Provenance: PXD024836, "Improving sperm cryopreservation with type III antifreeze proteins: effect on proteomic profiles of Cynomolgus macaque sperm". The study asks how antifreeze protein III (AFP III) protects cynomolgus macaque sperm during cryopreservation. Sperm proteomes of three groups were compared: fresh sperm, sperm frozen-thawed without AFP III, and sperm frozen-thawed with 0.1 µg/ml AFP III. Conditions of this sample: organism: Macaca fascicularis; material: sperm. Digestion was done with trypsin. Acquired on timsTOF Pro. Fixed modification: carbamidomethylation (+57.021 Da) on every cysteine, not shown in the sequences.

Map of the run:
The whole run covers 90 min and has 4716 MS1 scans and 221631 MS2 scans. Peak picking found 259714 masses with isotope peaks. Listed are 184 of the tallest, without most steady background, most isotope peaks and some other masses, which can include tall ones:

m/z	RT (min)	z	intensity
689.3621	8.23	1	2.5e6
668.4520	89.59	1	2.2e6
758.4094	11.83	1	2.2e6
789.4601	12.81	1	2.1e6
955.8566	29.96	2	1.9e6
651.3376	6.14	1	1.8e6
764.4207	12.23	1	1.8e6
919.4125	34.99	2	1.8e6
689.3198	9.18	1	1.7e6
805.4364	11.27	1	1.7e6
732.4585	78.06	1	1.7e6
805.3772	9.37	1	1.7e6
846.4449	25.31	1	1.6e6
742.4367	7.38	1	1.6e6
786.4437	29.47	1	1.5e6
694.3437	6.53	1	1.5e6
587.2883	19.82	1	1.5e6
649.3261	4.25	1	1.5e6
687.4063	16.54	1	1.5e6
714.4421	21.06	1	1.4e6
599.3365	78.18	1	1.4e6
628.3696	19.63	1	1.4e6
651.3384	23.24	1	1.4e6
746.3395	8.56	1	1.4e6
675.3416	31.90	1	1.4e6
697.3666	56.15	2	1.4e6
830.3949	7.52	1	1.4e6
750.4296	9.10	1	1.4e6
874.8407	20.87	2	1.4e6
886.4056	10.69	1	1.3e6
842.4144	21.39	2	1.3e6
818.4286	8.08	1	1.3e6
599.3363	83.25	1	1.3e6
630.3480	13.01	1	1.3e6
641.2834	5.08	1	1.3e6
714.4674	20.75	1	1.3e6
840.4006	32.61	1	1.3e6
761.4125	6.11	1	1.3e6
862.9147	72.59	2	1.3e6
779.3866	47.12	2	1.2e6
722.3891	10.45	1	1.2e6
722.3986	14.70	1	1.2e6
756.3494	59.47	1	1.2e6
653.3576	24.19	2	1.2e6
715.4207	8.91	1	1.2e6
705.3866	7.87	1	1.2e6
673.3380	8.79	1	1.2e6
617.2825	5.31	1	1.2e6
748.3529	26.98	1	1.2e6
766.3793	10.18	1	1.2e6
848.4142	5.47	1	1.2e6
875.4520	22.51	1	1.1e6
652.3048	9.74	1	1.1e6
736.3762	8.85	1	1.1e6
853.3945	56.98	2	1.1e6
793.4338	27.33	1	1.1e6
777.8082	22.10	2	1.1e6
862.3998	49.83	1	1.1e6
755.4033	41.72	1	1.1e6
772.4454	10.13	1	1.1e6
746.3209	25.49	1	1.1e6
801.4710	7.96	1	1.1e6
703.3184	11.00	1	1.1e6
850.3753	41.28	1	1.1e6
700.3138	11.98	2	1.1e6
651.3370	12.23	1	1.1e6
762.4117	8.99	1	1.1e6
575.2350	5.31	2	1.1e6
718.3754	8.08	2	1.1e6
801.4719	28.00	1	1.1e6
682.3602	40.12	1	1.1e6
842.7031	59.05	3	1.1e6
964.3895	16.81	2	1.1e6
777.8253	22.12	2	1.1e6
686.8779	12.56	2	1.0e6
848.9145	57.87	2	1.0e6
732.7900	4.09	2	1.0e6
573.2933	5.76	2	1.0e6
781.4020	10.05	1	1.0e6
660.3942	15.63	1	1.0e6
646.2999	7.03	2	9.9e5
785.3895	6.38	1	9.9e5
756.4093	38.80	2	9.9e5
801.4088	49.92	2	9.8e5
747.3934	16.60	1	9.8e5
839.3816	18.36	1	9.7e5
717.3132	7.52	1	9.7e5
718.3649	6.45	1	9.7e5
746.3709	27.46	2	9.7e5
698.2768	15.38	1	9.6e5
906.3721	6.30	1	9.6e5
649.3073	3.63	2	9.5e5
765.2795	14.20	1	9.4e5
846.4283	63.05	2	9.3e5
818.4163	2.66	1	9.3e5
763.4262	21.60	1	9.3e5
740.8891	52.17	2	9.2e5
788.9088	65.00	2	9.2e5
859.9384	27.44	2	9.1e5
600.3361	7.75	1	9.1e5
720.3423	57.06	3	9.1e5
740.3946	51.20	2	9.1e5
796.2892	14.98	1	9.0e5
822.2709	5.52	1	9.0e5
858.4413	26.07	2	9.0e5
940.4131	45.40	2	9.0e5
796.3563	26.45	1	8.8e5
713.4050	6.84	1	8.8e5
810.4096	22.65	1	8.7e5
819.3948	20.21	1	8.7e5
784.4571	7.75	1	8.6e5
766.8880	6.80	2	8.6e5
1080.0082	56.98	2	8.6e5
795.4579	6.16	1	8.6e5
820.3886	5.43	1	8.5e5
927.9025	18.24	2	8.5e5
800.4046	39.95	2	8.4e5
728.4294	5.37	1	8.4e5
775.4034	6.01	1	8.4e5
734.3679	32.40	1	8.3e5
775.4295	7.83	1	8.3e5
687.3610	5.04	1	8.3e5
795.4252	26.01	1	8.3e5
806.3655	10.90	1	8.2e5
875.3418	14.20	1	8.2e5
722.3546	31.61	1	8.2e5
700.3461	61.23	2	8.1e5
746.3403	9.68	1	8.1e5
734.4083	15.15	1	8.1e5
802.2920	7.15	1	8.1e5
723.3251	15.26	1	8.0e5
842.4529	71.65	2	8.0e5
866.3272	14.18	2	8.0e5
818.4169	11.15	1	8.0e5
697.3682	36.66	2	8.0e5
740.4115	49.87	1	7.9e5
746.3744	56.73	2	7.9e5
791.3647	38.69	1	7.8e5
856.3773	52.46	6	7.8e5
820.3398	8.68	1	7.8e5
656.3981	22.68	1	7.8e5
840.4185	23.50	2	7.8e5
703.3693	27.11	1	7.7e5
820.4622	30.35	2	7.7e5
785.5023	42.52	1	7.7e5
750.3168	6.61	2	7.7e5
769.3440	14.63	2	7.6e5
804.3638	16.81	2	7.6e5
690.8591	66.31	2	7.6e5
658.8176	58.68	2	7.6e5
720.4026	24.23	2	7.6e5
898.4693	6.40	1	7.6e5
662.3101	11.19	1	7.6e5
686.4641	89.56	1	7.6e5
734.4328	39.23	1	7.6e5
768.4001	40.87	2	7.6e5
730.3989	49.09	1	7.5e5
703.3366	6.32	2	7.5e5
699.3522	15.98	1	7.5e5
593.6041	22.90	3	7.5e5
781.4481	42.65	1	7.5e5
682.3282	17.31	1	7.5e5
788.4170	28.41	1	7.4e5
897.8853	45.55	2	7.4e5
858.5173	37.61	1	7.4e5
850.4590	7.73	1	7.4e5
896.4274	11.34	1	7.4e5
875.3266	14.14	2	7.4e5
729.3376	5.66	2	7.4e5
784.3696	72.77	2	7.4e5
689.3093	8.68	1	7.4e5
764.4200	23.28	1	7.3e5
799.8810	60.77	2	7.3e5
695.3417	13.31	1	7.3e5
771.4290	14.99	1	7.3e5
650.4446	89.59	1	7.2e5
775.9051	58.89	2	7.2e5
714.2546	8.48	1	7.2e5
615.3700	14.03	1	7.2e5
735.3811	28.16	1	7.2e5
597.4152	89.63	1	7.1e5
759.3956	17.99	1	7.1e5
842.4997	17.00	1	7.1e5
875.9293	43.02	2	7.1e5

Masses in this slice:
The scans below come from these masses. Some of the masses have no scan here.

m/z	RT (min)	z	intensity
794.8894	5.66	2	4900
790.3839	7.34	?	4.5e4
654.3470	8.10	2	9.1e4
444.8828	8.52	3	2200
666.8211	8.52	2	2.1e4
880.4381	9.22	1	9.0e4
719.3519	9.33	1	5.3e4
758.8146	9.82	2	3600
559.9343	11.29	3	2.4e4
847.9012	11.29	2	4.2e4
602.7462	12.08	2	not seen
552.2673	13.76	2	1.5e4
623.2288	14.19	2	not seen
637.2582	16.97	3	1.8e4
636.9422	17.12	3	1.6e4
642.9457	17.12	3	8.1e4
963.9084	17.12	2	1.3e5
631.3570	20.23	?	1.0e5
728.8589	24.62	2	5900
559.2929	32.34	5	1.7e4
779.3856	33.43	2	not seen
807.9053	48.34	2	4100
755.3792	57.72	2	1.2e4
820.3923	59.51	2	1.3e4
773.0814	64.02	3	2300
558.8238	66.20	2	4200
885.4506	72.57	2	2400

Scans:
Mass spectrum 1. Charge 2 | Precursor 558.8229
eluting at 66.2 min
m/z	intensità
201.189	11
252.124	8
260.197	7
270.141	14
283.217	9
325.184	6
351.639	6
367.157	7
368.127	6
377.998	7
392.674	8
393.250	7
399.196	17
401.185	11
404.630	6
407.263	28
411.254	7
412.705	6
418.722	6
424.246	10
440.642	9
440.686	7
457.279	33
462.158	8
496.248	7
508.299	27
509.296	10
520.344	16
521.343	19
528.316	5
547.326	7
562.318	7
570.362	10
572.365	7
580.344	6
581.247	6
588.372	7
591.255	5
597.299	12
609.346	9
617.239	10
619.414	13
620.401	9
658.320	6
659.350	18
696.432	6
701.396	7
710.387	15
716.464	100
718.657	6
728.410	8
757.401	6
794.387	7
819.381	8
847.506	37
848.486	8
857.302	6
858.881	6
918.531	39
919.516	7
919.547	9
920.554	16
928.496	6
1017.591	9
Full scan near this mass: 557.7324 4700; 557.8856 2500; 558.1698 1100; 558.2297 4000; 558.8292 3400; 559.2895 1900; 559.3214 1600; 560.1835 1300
Top hit: TPAMPVIFIK (confidence 99%)
Labelled peaks: 260.197 y2 | 407.263 y3 | 520.344 y4 | 619.414 y5 | 716.464 y6 | 847.506 y7 | 918.531 y8 | 508.299 y9++ | 270.141 b3 | 401.185 b4 | 597.299 b6 | 710.387 b7 | 457.279 internal PVIF | 570.362 internal PVIFI

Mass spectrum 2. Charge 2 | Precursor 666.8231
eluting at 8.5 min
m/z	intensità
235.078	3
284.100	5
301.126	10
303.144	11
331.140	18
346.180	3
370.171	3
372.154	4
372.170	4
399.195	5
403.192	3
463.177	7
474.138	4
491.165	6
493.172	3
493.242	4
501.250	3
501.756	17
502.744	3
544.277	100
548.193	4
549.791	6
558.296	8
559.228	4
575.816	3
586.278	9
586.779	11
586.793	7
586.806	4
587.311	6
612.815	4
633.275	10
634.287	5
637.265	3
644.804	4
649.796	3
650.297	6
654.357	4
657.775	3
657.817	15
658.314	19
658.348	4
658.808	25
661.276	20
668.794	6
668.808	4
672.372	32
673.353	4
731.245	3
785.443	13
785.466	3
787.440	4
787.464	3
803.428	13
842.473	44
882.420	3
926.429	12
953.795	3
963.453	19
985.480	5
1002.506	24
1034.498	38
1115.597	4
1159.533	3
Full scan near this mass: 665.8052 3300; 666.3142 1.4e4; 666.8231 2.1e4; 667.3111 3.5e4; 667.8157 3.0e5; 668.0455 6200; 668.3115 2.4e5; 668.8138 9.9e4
Top hit: CGICGLKPTGNR (confidence 99%)
Labelled peaks: 346.180 y3 | 544.277 y5 | 672.372 y6 | 785.466 y7 | 842.473 y8 | 1002.506 y9 | 501.756 y9++ | 1115.597 y10 | 558.296 y10++ | 586.806 y11++ | 331.140 b3 | 491.165 b4 | 548.193 b5 | 661.276 b6 | 654.357 y6-H2O | 985.480 y9-NH3 | 493.242 y9-NH3++ | 549.791 y10-NH3++ | 303.144 a3 | 463.177 a4 | 633.275 a6 | 657.817 precursor-H2O++ | 658.314 precursor-NH3++ | 370.171 internal PTGN | 587.311 y11++ isotope

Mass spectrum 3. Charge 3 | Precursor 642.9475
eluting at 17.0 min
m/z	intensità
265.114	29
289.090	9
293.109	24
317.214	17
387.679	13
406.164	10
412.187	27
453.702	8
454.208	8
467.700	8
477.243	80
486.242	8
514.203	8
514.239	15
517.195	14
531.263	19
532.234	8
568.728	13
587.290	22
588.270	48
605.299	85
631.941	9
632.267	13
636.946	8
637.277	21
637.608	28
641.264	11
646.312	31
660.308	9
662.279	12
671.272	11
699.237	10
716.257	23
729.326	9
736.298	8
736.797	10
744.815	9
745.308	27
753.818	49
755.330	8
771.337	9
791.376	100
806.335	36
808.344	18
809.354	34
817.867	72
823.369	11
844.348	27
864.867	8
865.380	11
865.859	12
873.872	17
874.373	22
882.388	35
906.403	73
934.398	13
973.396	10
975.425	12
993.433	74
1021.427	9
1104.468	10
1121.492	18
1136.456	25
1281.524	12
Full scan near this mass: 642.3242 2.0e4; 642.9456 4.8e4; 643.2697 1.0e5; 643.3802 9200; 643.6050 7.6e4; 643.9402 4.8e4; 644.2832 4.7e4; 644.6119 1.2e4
Top hit: YEKPQCQSDWQCLGK (confidence 99%)
Labelled peaks: 317.214 y3 | 477.243 y4 | 605.299 y5 | 791.376 y6 | 906.403 y7 | 453.702 y7++ | 993.433 y8 | 1121.492 y9 | 1281.524 y10 | 641.264 y10++ | 753.818 y12++ | 817.867 y13++ | 882.388 y14++ | 293.109 b2 | 646.312 b5 | 806.335 b6 | 934.398 b7 | 467.700 b7++ | 1021.427 b8 | 1136.456 b9 | 568.728 b9++ | 588.270 y5-NH3 | 387.679 y6-NH3++ | 975.425 y8-H2O | 1104.468 y9-NH3 | 744.815 y12-H2O++ | 745.308 y12-NH3++ | 809.354 y13-NH3++ | 873.872 y14-NH3++ | 265.114 a2 | 636.946 precursor-H2O+++ | 637.277 precursor-NH3+++ | 514.203 internal PQCQ | 514.239 internal KPQC | 517.195 internal QSDW | 716.257 internal PQCQSD | 454.208 y7++ isotope | 637.608 precursor-NH3+++ isotope | 874.373 y14-NH3++ isotope

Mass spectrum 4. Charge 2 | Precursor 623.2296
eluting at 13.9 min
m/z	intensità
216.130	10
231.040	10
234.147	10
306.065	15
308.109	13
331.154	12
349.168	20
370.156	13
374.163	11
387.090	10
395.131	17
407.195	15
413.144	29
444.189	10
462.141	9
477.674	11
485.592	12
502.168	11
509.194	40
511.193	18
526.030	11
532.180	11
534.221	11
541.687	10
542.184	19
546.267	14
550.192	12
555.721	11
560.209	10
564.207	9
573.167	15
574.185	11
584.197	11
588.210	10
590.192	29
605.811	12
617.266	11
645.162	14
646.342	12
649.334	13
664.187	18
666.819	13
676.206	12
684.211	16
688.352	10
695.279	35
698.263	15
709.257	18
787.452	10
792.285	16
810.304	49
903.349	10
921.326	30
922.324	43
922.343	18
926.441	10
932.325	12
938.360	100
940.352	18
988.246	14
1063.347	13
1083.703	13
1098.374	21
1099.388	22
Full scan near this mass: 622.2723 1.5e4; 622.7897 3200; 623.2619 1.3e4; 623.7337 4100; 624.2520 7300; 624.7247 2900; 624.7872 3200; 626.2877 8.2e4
Top hit: FCQDWCDSK (confidence 99%)
Labelled peaks: 234.147 y2 | 349.168 y3 | 509.194 y4 | 695.279 y5 | 810.304 y6 | 938.360 y7 | 1098.374 y8 | 308.109 b2 | 216.130 y2-H2O | 331.154 y3-H2O | 792.285 y6-H2O | 921.326 y7-NH3 | 462.141 internal DWC

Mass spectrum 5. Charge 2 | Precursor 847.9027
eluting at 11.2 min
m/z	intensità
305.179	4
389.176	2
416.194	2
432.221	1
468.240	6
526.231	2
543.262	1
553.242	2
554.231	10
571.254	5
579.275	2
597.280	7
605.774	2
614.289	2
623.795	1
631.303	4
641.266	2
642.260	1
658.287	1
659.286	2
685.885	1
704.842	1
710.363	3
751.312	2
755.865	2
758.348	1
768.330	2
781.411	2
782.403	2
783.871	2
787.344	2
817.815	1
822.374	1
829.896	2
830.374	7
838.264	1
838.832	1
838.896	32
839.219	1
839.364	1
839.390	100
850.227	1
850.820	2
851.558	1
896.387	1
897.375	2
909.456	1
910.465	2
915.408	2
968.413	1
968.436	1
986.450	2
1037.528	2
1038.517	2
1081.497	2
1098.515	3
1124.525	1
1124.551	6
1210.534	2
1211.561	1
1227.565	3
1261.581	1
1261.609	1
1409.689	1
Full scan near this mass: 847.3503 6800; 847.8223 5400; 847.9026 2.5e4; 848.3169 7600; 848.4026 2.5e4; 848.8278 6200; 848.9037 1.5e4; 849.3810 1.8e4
Top hit: QGTFHSQQALEYGTK (confidence 99%)
Labelled peaks: 305.179 y3 | 468.240 y4 | 597.280 y5 | 710.363 y6 | 781.411 y7 | 909.456 y8 | 1037.528 y9 | 1124.551 y10 | 1261.609 y11 | 631.303 y11++ | 704.842 y12++ | 783.871 y14++ | 571.254 b5 | 658.287 b6 | 1098.515 b10 | 1227.565 b11 | 614.289 b11++ | 579.275 y5-H2O | 416.194 b4-H2O | 553.242 b5-H2O | 554.231 b5-NH3 | 641.266 b6-NH3 | 768.330 b7-H2O | 896.387 b8-H2O | 897.375 b8-NH3 | 968.413 b9-NH3 | 1081.497 b10-NH3 | 1210.534 b11-NH3 | 605.774 b11-NH3++ | 543.262 a5 | 838.896 precursor-H2O++ | 839.390 precursor-NH3++

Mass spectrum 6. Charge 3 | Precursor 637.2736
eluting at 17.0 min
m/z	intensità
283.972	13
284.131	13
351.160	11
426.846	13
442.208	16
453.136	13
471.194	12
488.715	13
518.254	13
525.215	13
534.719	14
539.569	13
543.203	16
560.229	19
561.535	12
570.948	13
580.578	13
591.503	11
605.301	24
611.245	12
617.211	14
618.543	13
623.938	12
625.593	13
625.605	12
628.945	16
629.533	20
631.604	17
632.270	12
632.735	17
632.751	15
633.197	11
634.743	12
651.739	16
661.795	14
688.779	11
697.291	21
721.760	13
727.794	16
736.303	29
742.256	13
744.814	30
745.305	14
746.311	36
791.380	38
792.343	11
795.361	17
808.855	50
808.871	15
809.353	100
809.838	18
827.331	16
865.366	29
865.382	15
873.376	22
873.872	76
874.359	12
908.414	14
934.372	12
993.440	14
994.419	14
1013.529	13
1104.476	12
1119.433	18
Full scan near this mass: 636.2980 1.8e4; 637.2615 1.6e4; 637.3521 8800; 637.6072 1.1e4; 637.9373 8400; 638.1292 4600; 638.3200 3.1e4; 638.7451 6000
Against scan 3, the neutral mass is about 17.02 Da lighter. Recurring here: scan 3's y5, y6 and y8. Shifted by that mass, divided by the ion's charge: that scan's b9 to 1119.433, b9++ to 560.229, y9 to 1104.476, y10++ to 632.751, y12++ to 745.305.
Top hit: YEKPQCQ[-17.0265]SDWQCLGK (confidence 60%); or YEKPQ[-17.0265]CQSDWQCLGK (confidence 15%)
Labelled peaks (best match): 605.301 y5 | 791.380 y6 | 993.440 y8 | 1104.476 y9 | 632.751 y10++ | 745.305 y12++ | 809.353 y13++ | 873.872 y14++ | 518.254 b4 | 1119.433 b9 | 560.229 b9++ | 488.715 y8-NH3++ | 736.303 y12-H2O++ | 865.366 y14-NH3++ | 631.604 precursor-NH3+++

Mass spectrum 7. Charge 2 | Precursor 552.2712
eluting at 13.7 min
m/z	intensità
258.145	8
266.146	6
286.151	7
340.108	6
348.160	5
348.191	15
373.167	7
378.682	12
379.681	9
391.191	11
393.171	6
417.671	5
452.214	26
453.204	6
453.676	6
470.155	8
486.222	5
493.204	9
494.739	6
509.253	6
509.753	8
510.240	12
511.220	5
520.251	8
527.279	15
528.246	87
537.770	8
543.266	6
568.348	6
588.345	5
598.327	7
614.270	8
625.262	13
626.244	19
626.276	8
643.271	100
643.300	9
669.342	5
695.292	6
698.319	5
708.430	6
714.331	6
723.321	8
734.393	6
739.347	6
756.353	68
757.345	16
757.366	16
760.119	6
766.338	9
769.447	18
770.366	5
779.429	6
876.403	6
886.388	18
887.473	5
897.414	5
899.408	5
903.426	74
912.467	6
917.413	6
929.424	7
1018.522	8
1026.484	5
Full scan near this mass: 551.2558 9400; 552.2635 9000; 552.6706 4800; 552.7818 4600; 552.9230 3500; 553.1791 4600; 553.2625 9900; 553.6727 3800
Top hit: SLFLDHSER (confidence 99%)
Labelled peaks: 391.191 y3 | 528.246 y4 | 643.271 y5 | 756.353 y6 | 378.682 y6++ | 903.426 y7 | 452.214 y7++ | 348.191 b3 | 929.424 b8 | 286.151 y2-H2O | 510.240 y4-H2O | 511.220 y4-NH3 | 625.262 y5-H2O | 626.244 y5-NH3 | 886.388 y7-NH3 | 543.266 precursor-H2O++ | 453.204 internal LDHS

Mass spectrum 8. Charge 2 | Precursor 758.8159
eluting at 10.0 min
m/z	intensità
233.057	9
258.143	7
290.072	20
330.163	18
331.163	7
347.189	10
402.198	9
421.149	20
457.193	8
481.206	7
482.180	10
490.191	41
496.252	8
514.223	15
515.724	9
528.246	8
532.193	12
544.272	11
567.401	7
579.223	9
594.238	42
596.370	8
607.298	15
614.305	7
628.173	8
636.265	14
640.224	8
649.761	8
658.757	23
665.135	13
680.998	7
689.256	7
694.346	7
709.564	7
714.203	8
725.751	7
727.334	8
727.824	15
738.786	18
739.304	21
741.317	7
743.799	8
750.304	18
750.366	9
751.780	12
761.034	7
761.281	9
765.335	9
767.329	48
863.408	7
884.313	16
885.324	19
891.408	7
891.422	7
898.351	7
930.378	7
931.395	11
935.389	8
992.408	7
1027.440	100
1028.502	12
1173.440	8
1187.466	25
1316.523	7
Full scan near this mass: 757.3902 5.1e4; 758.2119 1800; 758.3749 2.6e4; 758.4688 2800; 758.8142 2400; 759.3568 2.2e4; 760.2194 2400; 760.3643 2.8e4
Top hit: SIECPYCSSASQK (confidence 90%)
Labelled peaks: 607.298 y6 | 767.329 y7 | 1027.440 y9 | 514.223 y9++ | 1187.466 y10 | 594.238 y10++ | 658.757 y11++ | 330.163 b3 | 490.191 b4 | 750.304 b6 | 258.143 y2-NH3 | 421.149 internal CPY

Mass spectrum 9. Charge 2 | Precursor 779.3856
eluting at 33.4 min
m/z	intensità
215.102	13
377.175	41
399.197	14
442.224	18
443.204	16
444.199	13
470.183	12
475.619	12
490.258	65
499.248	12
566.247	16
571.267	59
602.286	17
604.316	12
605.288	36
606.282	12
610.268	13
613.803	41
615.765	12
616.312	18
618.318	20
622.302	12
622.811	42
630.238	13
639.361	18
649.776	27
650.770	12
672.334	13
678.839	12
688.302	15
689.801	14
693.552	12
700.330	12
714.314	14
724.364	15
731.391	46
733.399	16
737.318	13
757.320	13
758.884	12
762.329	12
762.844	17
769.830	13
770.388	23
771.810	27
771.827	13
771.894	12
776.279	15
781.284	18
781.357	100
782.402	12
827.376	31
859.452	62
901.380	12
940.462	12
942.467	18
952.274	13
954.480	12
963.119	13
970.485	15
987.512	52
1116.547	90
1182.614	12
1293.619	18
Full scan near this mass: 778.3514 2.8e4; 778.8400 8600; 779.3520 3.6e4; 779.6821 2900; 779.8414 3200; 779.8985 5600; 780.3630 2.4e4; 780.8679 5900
Top hit: VDVQEQQLQISDR (confidence 99%)
Labelled peaks: 377.175 y3 | 490.258 y4 | 618.318 y5 | 731.391 y6 | 859.452 y7 | 987.512 y8 | 1116.547 y9 | 622.811 y10++ | 672.334 y11++ | 215.102 b2 | 442.224 b4 | 571.267 b5 | 827.376 b7 | 940.462 b8 | 970.485 y8-NH3 | 613.803 y10-H2O++ | 770.388 precursor-H2O++ | 499.248 internal EQQL

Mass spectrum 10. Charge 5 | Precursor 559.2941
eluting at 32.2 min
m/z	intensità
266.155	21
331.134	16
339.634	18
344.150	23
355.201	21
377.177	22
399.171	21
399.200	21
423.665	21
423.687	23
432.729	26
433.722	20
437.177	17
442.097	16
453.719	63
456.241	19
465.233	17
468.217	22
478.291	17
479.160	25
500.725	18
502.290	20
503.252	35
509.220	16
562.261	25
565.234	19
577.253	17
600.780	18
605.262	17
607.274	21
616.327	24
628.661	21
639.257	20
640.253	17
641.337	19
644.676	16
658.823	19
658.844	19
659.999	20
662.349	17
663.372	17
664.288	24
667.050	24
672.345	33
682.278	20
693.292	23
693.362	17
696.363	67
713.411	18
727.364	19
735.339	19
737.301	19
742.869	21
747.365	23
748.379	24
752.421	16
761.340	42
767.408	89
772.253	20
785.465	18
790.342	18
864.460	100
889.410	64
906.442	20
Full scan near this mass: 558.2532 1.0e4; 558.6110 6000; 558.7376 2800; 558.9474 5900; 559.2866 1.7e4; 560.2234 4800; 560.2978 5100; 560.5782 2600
Top hit: PGPGSHEVQQVTVHKPHIPAFTMGIK (confidence 60%)
Labelled peaks: 696.363 y6 | 767.408 y7 | 864.460 y8 | 432.729 y8++ | 761.340 b8 | 889.410 b9 | 658.823 b13++ | 727.364 b14++ | 266.155 y5-H2O++ | 500.725 b10-NH3++ | 600.780 b12-NH3++

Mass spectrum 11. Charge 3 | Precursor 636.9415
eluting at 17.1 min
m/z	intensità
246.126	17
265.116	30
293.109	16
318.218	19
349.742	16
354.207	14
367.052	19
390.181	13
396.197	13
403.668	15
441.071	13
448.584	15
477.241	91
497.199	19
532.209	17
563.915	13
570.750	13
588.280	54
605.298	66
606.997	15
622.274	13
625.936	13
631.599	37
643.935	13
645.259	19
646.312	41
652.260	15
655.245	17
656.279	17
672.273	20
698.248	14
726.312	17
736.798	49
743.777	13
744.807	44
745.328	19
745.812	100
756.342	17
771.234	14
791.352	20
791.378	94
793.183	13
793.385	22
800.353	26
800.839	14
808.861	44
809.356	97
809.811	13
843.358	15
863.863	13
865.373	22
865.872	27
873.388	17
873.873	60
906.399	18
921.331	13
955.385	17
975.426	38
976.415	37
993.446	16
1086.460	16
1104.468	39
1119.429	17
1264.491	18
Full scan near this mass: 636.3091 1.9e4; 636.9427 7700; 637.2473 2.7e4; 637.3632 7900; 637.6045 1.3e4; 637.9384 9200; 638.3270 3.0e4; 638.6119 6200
Compared with scan 3, the neutral mass is about 18.02 Da lighter. Shared peaks include that scan's b2, b5, y4, y5, y6 and y7. Shifted by that mass, divided by the ion's charge: that scan's y8 to 975.426, y12++ to 744.807, y13++ to 808.861, y14++ to 873.388.
Top hit: YEKPQCQS[-18.0106]DWQCLGK (confidence 85%); or YEKPQCQSD[-18.0106]WQCLGK (confidence 5%)
Labelled peaks (best match): 477.241 y4 | 605.298 y5 | 791.378 y6 | 396.197 y6++ | 906.399 y7 | 975.426 y8 | 744.807 y12++ | 808.861 y13++ | 873.388 y14++ | 293.109 b2 | 646.312 b5 | 403.668 b6++ | 588.280 y5-NH3 | 1086.460 y9-NH3 | 800.353 y13-NH3++ | 265.116 a2 | 354.207 internal KPQ | 698.248 internal PQCQS[-18.0106]D

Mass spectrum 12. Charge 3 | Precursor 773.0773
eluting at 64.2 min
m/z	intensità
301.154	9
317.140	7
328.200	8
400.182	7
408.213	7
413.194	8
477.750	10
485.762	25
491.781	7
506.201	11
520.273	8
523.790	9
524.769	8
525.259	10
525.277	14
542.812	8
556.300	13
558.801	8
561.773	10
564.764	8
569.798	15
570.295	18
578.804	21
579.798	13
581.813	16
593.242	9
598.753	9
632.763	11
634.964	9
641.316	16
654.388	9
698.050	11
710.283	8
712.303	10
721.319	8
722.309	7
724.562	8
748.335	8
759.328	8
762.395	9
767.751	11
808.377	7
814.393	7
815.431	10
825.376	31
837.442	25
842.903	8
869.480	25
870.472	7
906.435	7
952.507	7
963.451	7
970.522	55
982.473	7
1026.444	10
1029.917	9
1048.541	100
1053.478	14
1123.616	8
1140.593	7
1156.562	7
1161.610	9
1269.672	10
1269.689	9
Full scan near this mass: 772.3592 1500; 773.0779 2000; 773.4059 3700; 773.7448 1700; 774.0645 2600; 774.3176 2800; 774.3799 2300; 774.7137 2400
Top hit: RTPVLSSQTWLPNPVVYMTK (confidence 90%)
Labelled peaks: 641.316 y5 | 837.442 y7 | 1048.541 y9 | 524.769 y9++ | 1161.610 y10 | 654.388 b6 | 869.480 b8 | 970.522 b9 | 485.762 b9++ | 578.804 b10++ | 1269.689 b11 | 952.507 b9-H2O | 569.798 b10-H2O++ | 570.295 b10-NH3++

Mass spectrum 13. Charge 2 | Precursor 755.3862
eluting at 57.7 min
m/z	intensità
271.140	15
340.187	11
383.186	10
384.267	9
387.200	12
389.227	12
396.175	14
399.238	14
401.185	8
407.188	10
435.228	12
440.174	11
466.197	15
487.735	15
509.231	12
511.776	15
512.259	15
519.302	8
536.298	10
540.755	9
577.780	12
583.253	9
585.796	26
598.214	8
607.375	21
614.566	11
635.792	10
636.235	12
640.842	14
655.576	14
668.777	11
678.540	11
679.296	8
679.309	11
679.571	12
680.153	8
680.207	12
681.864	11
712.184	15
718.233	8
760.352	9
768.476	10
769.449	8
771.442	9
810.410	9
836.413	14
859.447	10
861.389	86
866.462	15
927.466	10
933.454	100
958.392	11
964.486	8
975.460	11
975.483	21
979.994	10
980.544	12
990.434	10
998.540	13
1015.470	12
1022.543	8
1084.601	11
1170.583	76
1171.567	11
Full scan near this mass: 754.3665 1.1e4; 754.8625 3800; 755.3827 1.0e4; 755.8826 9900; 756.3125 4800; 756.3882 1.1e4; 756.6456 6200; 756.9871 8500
Top hit: EPIPVLPTVHYNM (confidence 25%)
Labelled peaks: 861.389 y7 | 487.735 y8++ | 1170.583 y10 | 585.796 y10++ | 340.187 b3 | 536.298 b5 | 681.864 y12-H2O++ | 435.228 internal PTVH | 607.375 internal PVLPTV

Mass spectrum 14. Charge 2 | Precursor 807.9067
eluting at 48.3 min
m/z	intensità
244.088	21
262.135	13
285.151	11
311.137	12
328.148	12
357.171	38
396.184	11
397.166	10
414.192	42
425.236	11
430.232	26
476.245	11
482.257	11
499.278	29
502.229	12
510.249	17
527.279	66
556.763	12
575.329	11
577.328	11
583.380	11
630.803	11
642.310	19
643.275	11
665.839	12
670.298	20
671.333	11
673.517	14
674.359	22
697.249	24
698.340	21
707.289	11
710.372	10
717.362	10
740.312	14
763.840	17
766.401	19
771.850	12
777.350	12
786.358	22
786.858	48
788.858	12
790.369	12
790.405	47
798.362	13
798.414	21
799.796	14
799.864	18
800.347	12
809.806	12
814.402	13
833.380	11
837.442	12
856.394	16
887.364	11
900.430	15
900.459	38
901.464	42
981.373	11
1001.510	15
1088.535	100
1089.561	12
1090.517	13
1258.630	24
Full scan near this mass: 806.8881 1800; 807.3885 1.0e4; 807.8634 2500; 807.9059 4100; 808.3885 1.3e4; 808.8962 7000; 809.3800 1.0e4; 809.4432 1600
Top hit: NELGISTPEELGLDK (confidence 99%)
Labelled peaks: 262.135 y2 | 674.359 y6 | 900.459 y8 | 1001.510 y9 | 1088.535 y10 | 1258.630 y12 | 244.088 b2 | 357.171 b3 | 414.192 b4 | 527.279 b5 | 396.184 b4-H2O | 397.166 b4-NH3 | 510.249 b5-NH3 | 499.278 a5 | 328.148 internal TPE | 901.464 y8 isotope

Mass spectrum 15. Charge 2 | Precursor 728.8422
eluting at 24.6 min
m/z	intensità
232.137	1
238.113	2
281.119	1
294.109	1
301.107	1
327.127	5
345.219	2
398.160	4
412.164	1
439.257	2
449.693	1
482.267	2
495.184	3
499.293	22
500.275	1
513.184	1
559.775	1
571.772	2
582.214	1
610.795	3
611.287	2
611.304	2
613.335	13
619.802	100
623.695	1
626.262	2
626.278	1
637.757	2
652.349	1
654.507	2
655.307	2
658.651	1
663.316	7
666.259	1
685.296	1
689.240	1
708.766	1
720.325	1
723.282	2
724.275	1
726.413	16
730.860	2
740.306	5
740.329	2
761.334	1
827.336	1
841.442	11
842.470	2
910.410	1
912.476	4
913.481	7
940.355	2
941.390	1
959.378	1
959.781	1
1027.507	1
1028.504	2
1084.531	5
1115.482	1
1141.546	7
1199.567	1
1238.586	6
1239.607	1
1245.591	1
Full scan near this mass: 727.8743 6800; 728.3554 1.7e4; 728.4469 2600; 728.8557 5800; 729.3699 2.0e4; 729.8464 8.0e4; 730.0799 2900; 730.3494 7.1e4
Top hit: MSPGGDADLNPGIGR (confidence 99%)
Labelled peaks: 232.137 y2 | 345.219 y3 | 499.293 y5 | 613.335 y6 | 726.413 y7 | 841.442 y8 | 912.476 y9 | 1027.507 y10 | 1084.531 y11 | 1141.546 y12 | 1238.586 y13 | 619.802 y13++ | 663.316 y14++ | 482.267 y5-NH3 | 610.795 y13-H2O++ | 611.287 y13-NH3++ | 412.164 b5-H2O | 720.325 precursor-NH3++ | 327.127 internal PGGD | 398.160 internal PGGDA | 513.184 internal PGGDAD

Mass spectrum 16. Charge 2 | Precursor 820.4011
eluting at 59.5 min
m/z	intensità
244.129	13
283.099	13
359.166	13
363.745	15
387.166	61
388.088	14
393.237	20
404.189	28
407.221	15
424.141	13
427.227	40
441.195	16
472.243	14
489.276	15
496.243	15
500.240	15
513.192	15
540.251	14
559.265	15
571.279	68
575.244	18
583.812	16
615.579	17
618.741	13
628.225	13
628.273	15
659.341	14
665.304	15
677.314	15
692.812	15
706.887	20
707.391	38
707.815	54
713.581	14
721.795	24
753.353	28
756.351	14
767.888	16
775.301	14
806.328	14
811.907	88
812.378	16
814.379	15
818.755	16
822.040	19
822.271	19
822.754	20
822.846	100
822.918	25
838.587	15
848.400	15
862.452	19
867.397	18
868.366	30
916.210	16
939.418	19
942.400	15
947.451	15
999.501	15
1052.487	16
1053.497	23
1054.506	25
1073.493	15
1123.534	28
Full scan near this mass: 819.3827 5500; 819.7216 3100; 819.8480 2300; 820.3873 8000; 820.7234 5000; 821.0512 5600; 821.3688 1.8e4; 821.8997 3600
Top hit: QQFIAIADYYGTLH (confidence 99%)
Labelled peaks: 427.227 y4 | 753.353 y6 | 868.366 y7 | 939.418 y8 | 1052.487 y9 | 1123.534 y10 | 404.189 b3 | 387.166 b3-NH3 | 500.240 b4-NH3 | 571.279 b5-NH3 | 513.192 internal ADYY

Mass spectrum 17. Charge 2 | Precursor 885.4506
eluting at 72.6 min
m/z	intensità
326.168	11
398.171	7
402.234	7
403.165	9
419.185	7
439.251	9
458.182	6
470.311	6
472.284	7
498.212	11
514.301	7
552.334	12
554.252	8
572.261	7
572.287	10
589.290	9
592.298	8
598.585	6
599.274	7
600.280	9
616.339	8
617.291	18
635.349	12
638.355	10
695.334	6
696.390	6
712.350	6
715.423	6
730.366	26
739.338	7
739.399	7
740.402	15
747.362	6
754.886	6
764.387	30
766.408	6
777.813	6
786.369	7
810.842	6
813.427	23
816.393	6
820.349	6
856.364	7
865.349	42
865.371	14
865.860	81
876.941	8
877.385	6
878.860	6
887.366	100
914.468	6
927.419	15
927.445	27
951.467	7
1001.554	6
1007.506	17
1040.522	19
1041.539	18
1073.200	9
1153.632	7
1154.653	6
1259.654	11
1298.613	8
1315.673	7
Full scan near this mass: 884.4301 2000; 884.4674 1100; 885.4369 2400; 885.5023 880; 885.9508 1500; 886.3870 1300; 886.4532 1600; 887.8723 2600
Top hit: GSFPDIIIYEYPSLR (confidence 99%)
Labelled peaks: 472.284 y4 | 635.349 y5 | 764.387 y6 | 927.445 y7 | 1040.522 y8 | 1153.632 y9 | 813.427 y13++ | 617.291 b6 | 730.366 b7 | 1298.613 b11 | 747.362 y6-NH3 | 599.274 b6-H2O | 712.350 b7-H2O | 589.290 a6 | 876.941 precursor-NH3++ | 326.168 internal PDI | 439.251 internal PDII | 552.334 internal PDIII

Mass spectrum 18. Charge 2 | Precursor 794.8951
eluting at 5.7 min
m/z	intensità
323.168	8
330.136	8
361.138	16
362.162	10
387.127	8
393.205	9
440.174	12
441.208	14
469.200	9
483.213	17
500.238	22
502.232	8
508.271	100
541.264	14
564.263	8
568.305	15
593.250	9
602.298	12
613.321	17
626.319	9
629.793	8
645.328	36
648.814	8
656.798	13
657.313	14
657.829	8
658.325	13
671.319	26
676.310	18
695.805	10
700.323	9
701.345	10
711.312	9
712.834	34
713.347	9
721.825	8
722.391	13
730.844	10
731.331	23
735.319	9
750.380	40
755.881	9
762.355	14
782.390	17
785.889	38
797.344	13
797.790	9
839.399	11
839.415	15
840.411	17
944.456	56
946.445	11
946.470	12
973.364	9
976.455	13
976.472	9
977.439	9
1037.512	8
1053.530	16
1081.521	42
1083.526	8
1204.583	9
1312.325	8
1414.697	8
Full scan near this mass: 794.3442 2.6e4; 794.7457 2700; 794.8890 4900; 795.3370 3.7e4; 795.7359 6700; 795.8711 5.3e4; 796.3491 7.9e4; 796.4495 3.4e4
Top hit: IGTNNIHGHHPYTK (confidence 99%)
Labelled peaks: 508.271 y4 | 645.328 y5 | 782.390 y6 | 839.415 y7 | 976.472 y8 | 602.298 y10++ | 500.238 b5 | 613.321 b6 | 750.380 b7 | 944.456 b9 | 1081.521 b10 | 541.264 b10++ | 671.319 b12++ | 393.205 y3-H2O | 701.345 y12-NH3++ | 483.213 b5-NH3 | 712.834 b13-H2O++ | 722.391 a7 | 785.889 precursor-H2O++ | 330.136 internal TNN | 469.200 internal HGHH

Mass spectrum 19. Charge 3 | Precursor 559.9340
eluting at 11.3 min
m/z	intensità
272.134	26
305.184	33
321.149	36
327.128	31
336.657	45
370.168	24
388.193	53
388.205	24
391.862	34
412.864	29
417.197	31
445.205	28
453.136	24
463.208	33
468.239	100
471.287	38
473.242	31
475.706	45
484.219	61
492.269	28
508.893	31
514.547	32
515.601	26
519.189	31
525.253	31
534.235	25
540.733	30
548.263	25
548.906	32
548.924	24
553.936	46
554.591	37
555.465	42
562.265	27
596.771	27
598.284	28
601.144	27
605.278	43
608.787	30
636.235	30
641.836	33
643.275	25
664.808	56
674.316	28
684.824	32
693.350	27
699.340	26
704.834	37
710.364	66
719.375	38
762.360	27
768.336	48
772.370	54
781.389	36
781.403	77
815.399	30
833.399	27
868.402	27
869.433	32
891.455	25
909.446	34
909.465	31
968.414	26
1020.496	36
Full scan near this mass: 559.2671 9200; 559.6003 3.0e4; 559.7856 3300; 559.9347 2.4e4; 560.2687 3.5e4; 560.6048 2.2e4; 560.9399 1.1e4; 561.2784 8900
Top hit: Q[-17.0265]GTFHSQQALEYGTK (confidence 30%); or QGTFHSQ[-17.0265]QALEYGTK (confidence 5%)
Labelled peaks (best match): 305.184 y3 | 468.239 y4 | 710.364 y6 | 781.403 y7 | 909.465 y8 | 704.834 y12++ | 968.414 b9 | 693.350 y6-NH3 | 891.455 y8-H2O | 1020.496 y9-NH3 | 475.706 b9-H2O++ | 596.771 b11-H2O++ | 553.936 precursor-H2O+++

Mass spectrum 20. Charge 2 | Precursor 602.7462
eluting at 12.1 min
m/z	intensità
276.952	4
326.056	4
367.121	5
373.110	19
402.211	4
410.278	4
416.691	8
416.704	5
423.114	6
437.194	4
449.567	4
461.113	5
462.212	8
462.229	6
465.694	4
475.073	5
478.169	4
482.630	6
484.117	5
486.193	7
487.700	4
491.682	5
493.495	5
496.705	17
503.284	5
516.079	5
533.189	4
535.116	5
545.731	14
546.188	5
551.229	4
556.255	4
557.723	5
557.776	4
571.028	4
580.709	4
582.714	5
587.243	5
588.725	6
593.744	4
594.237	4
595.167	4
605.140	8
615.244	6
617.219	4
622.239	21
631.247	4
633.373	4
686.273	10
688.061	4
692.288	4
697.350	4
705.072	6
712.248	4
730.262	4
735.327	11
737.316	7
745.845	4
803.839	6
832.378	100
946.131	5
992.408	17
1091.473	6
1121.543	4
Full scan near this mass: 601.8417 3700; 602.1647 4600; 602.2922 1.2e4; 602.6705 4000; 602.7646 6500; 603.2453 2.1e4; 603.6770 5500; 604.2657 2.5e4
Top hit: DPCPLCDEAK (confidence 99%)
Labelled peaks: 462.212 y4 | 622.239 y5 | 735.327 y6 | 832.378 y7 | 416.704 y7++ | 992.408 y8 | 496.705 y8++ | 373.110 b3 | 487.700 y8-H2O++ | 593.744 precursor-H2O++ | 594.237 precursor-NH3++ | 486.193 internal PLCD | 686.273 internal PLCDEA

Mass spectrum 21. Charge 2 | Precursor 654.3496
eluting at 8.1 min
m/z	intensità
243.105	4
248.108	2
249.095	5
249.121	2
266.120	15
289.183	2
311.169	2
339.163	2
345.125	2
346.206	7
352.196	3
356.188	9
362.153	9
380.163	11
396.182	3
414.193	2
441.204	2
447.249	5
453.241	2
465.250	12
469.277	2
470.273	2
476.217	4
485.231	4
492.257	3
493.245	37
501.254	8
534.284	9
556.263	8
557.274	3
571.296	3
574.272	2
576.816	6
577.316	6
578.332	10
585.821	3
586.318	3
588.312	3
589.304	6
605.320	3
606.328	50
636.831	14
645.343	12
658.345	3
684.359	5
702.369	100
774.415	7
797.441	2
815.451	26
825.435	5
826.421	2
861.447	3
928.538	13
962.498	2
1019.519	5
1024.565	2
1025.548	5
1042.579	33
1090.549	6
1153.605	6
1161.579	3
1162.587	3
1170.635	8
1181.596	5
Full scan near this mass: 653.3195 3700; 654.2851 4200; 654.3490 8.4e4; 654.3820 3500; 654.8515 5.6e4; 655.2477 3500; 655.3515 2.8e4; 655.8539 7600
Top hit: HQNIIPASTGAAK (confidence 99%)
Labelled peaks: 289.183 y3 | 346.206 y4 | 447.249 y5 | 534.284 y6 | 605.320 y7 | 702.369 y8 | 815.451 y9 | 928.538 y10 | 1042.579 y11 | 1170.635 y12 | 585.821 y12++ | 266.120 b2 | 380.163 b3 | 493.245 b4 | 606.328 b5 | 352.196 b6++ | 774.415 b7 | 861.447 b8 | 962.498 b9 | 1019.519 b10 | 1090.549 b11 | 1161.579 b12 | 684.359 y8-H2O | 797.441 y9-H2O | 1024.565 y11-H2O | 1025.548 y11-NH3 | 1153.605 y12-NH3 | 576.816 y12-H2O++ | 248.108 b2-H2O | 249.095 b2-NH3 | 362.153 b3-H2O | 476.217 b4-NH3 | 588.312 b5-H2O | 589.304 b5-NH3 | 501.254 b10-H2O++ | 465.250 a4 | 578.332 a5 | 645.343 precursor-H2O++ | 243.105 internal QN | 356.188 internal QNI | 414.193 internal PASTG | 485.231 internal PASTGA | 577.316 y12-H2O++ isotope | 586.318 y12++ isotope | 1162.587 b12 isotope

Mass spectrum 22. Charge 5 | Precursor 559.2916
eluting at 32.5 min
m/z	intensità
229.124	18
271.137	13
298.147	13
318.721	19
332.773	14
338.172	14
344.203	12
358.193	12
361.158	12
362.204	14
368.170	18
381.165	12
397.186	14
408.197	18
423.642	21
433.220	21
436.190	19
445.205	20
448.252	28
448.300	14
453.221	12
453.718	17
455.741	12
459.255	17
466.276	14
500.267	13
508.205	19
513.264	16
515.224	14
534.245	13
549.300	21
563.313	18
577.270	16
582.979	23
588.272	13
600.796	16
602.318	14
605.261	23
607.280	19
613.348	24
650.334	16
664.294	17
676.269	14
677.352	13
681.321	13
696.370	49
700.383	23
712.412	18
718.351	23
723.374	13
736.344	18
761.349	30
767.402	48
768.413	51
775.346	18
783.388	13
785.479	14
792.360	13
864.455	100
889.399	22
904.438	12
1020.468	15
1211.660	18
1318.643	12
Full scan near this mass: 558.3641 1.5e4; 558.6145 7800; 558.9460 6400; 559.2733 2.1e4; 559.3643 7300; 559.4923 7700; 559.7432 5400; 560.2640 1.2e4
Top hit: PGPGSHEVQQVTVHKPHIPAFTMGIK (confidence 90%)
Labelled peaks: 448.252 y4 | 549.300 y5 | 696.370 y6 | 767.402 y7 | 864.455 y8 | 1211.660 y11 | 761.349 b8 | 889.399 b9 | 445.205 b9++ | 515.224 b6-H2O | 718.351 b14-H2O++ | 500.267 internal HKPH | 508.205 internal PGSHE | 607.280 internal PGSHEV

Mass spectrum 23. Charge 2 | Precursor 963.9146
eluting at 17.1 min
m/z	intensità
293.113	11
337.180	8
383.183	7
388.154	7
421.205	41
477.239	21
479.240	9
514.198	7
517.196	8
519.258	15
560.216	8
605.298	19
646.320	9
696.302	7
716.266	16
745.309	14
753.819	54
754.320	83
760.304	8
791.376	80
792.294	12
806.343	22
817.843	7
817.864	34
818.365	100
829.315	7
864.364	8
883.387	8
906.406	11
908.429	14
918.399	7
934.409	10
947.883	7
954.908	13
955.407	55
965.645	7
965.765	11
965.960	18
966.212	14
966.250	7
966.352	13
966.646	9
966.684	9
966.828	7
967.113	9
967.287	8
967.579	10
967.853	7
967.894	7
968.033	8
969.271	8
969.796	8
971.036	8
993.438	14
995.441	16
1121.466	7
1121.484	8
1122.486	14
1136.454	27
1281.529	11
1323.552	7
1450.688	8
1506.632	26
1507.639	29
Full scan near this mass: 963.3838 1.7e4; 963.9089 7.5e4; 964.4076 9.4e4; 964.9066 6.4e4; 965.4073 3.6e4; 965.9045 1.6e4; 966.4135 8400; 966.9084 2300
The same neutral mass as scan 3, at another charge and at about the same time. The peaks in common include that scan's y5, y6, y7, y8, y9, y10, y12++ and y13++.
Top hit: YEKPQCQSDWQCLGK (confidence 99%)
Labelled peaks: 477.239 y4 | 605.298 y5 | 791.376 y6 | 906.406 y7 | 993.438 y8 | 1121.484 y9 | 1281.529 y10 | 1506.632 y12 | 753.819 y12++ | 817.864 y13++ | 293.113 b2 | 421.205 b3 | 646.320 b5 | 806.343 b6 | 934.409 b7 | 1136.454 b9 | 696.302 y11-H2O++ | 745.309 y12-NH3++ | 560.216 b9-NH3++ | 954.908 precursor-H2O++ | 955.407 precursor-NH3++ | 517.196 internal QSDW | 754.320 y12++ isotope | 1507.639 y12 isotope

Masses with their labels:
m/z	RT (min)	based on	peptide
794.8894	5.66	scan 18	IGTNNIHGHHPYTK
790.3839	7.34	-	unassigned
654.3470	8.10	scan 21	HQNIIPASTGAAK
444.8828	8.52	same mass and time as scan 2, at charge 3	CGICGLKPTGNR
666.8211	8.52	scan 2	CGICGLKPTGNR
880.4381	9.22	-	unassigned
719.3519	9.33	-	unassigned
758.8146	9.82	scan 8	SIECPYCSSASQK
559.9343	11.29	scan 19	Q[-17.0265]GTFHSQQALEYGTK (only a guess)
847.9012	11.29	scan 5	QGTFHSQQALEYGTK
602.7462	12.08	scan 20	DPCPLCDEAK
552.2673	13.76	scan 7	SLFLDHSER
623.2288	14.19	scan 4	FCQDWCDSK
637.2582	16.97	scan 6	YEKPQCQ[-17.0265]SDWQCLGK (uncertain)
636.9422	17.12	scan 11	YEKPQCQS[-18.0106]DWQCLGK (site uncertain)
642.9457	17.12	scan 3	YEKPQCQSDWQCLGK
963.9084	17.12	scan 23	YEKPQCQSDWQCLGK
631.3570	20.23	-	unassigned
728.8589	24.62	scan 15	MSPGGDADLNPGIGR
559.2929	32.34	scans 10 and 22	PGPGSHEVQQVTVHKPHIPAFTMGIK
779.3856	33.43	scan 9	VDVQEQQLQISDR
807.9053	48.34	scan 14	NELGISTPEELGLDK
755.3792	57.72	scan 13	EPIPVLPTVHYNM (only a guess)
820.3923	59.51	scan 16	QQFIAIADYYGTLH
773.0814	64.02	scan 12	RTPVLSSQTWLPNPVVYMTK
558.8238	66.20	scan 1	TPAMPVIFIK
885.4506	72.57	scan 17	GSFPDIIIYEYPSLR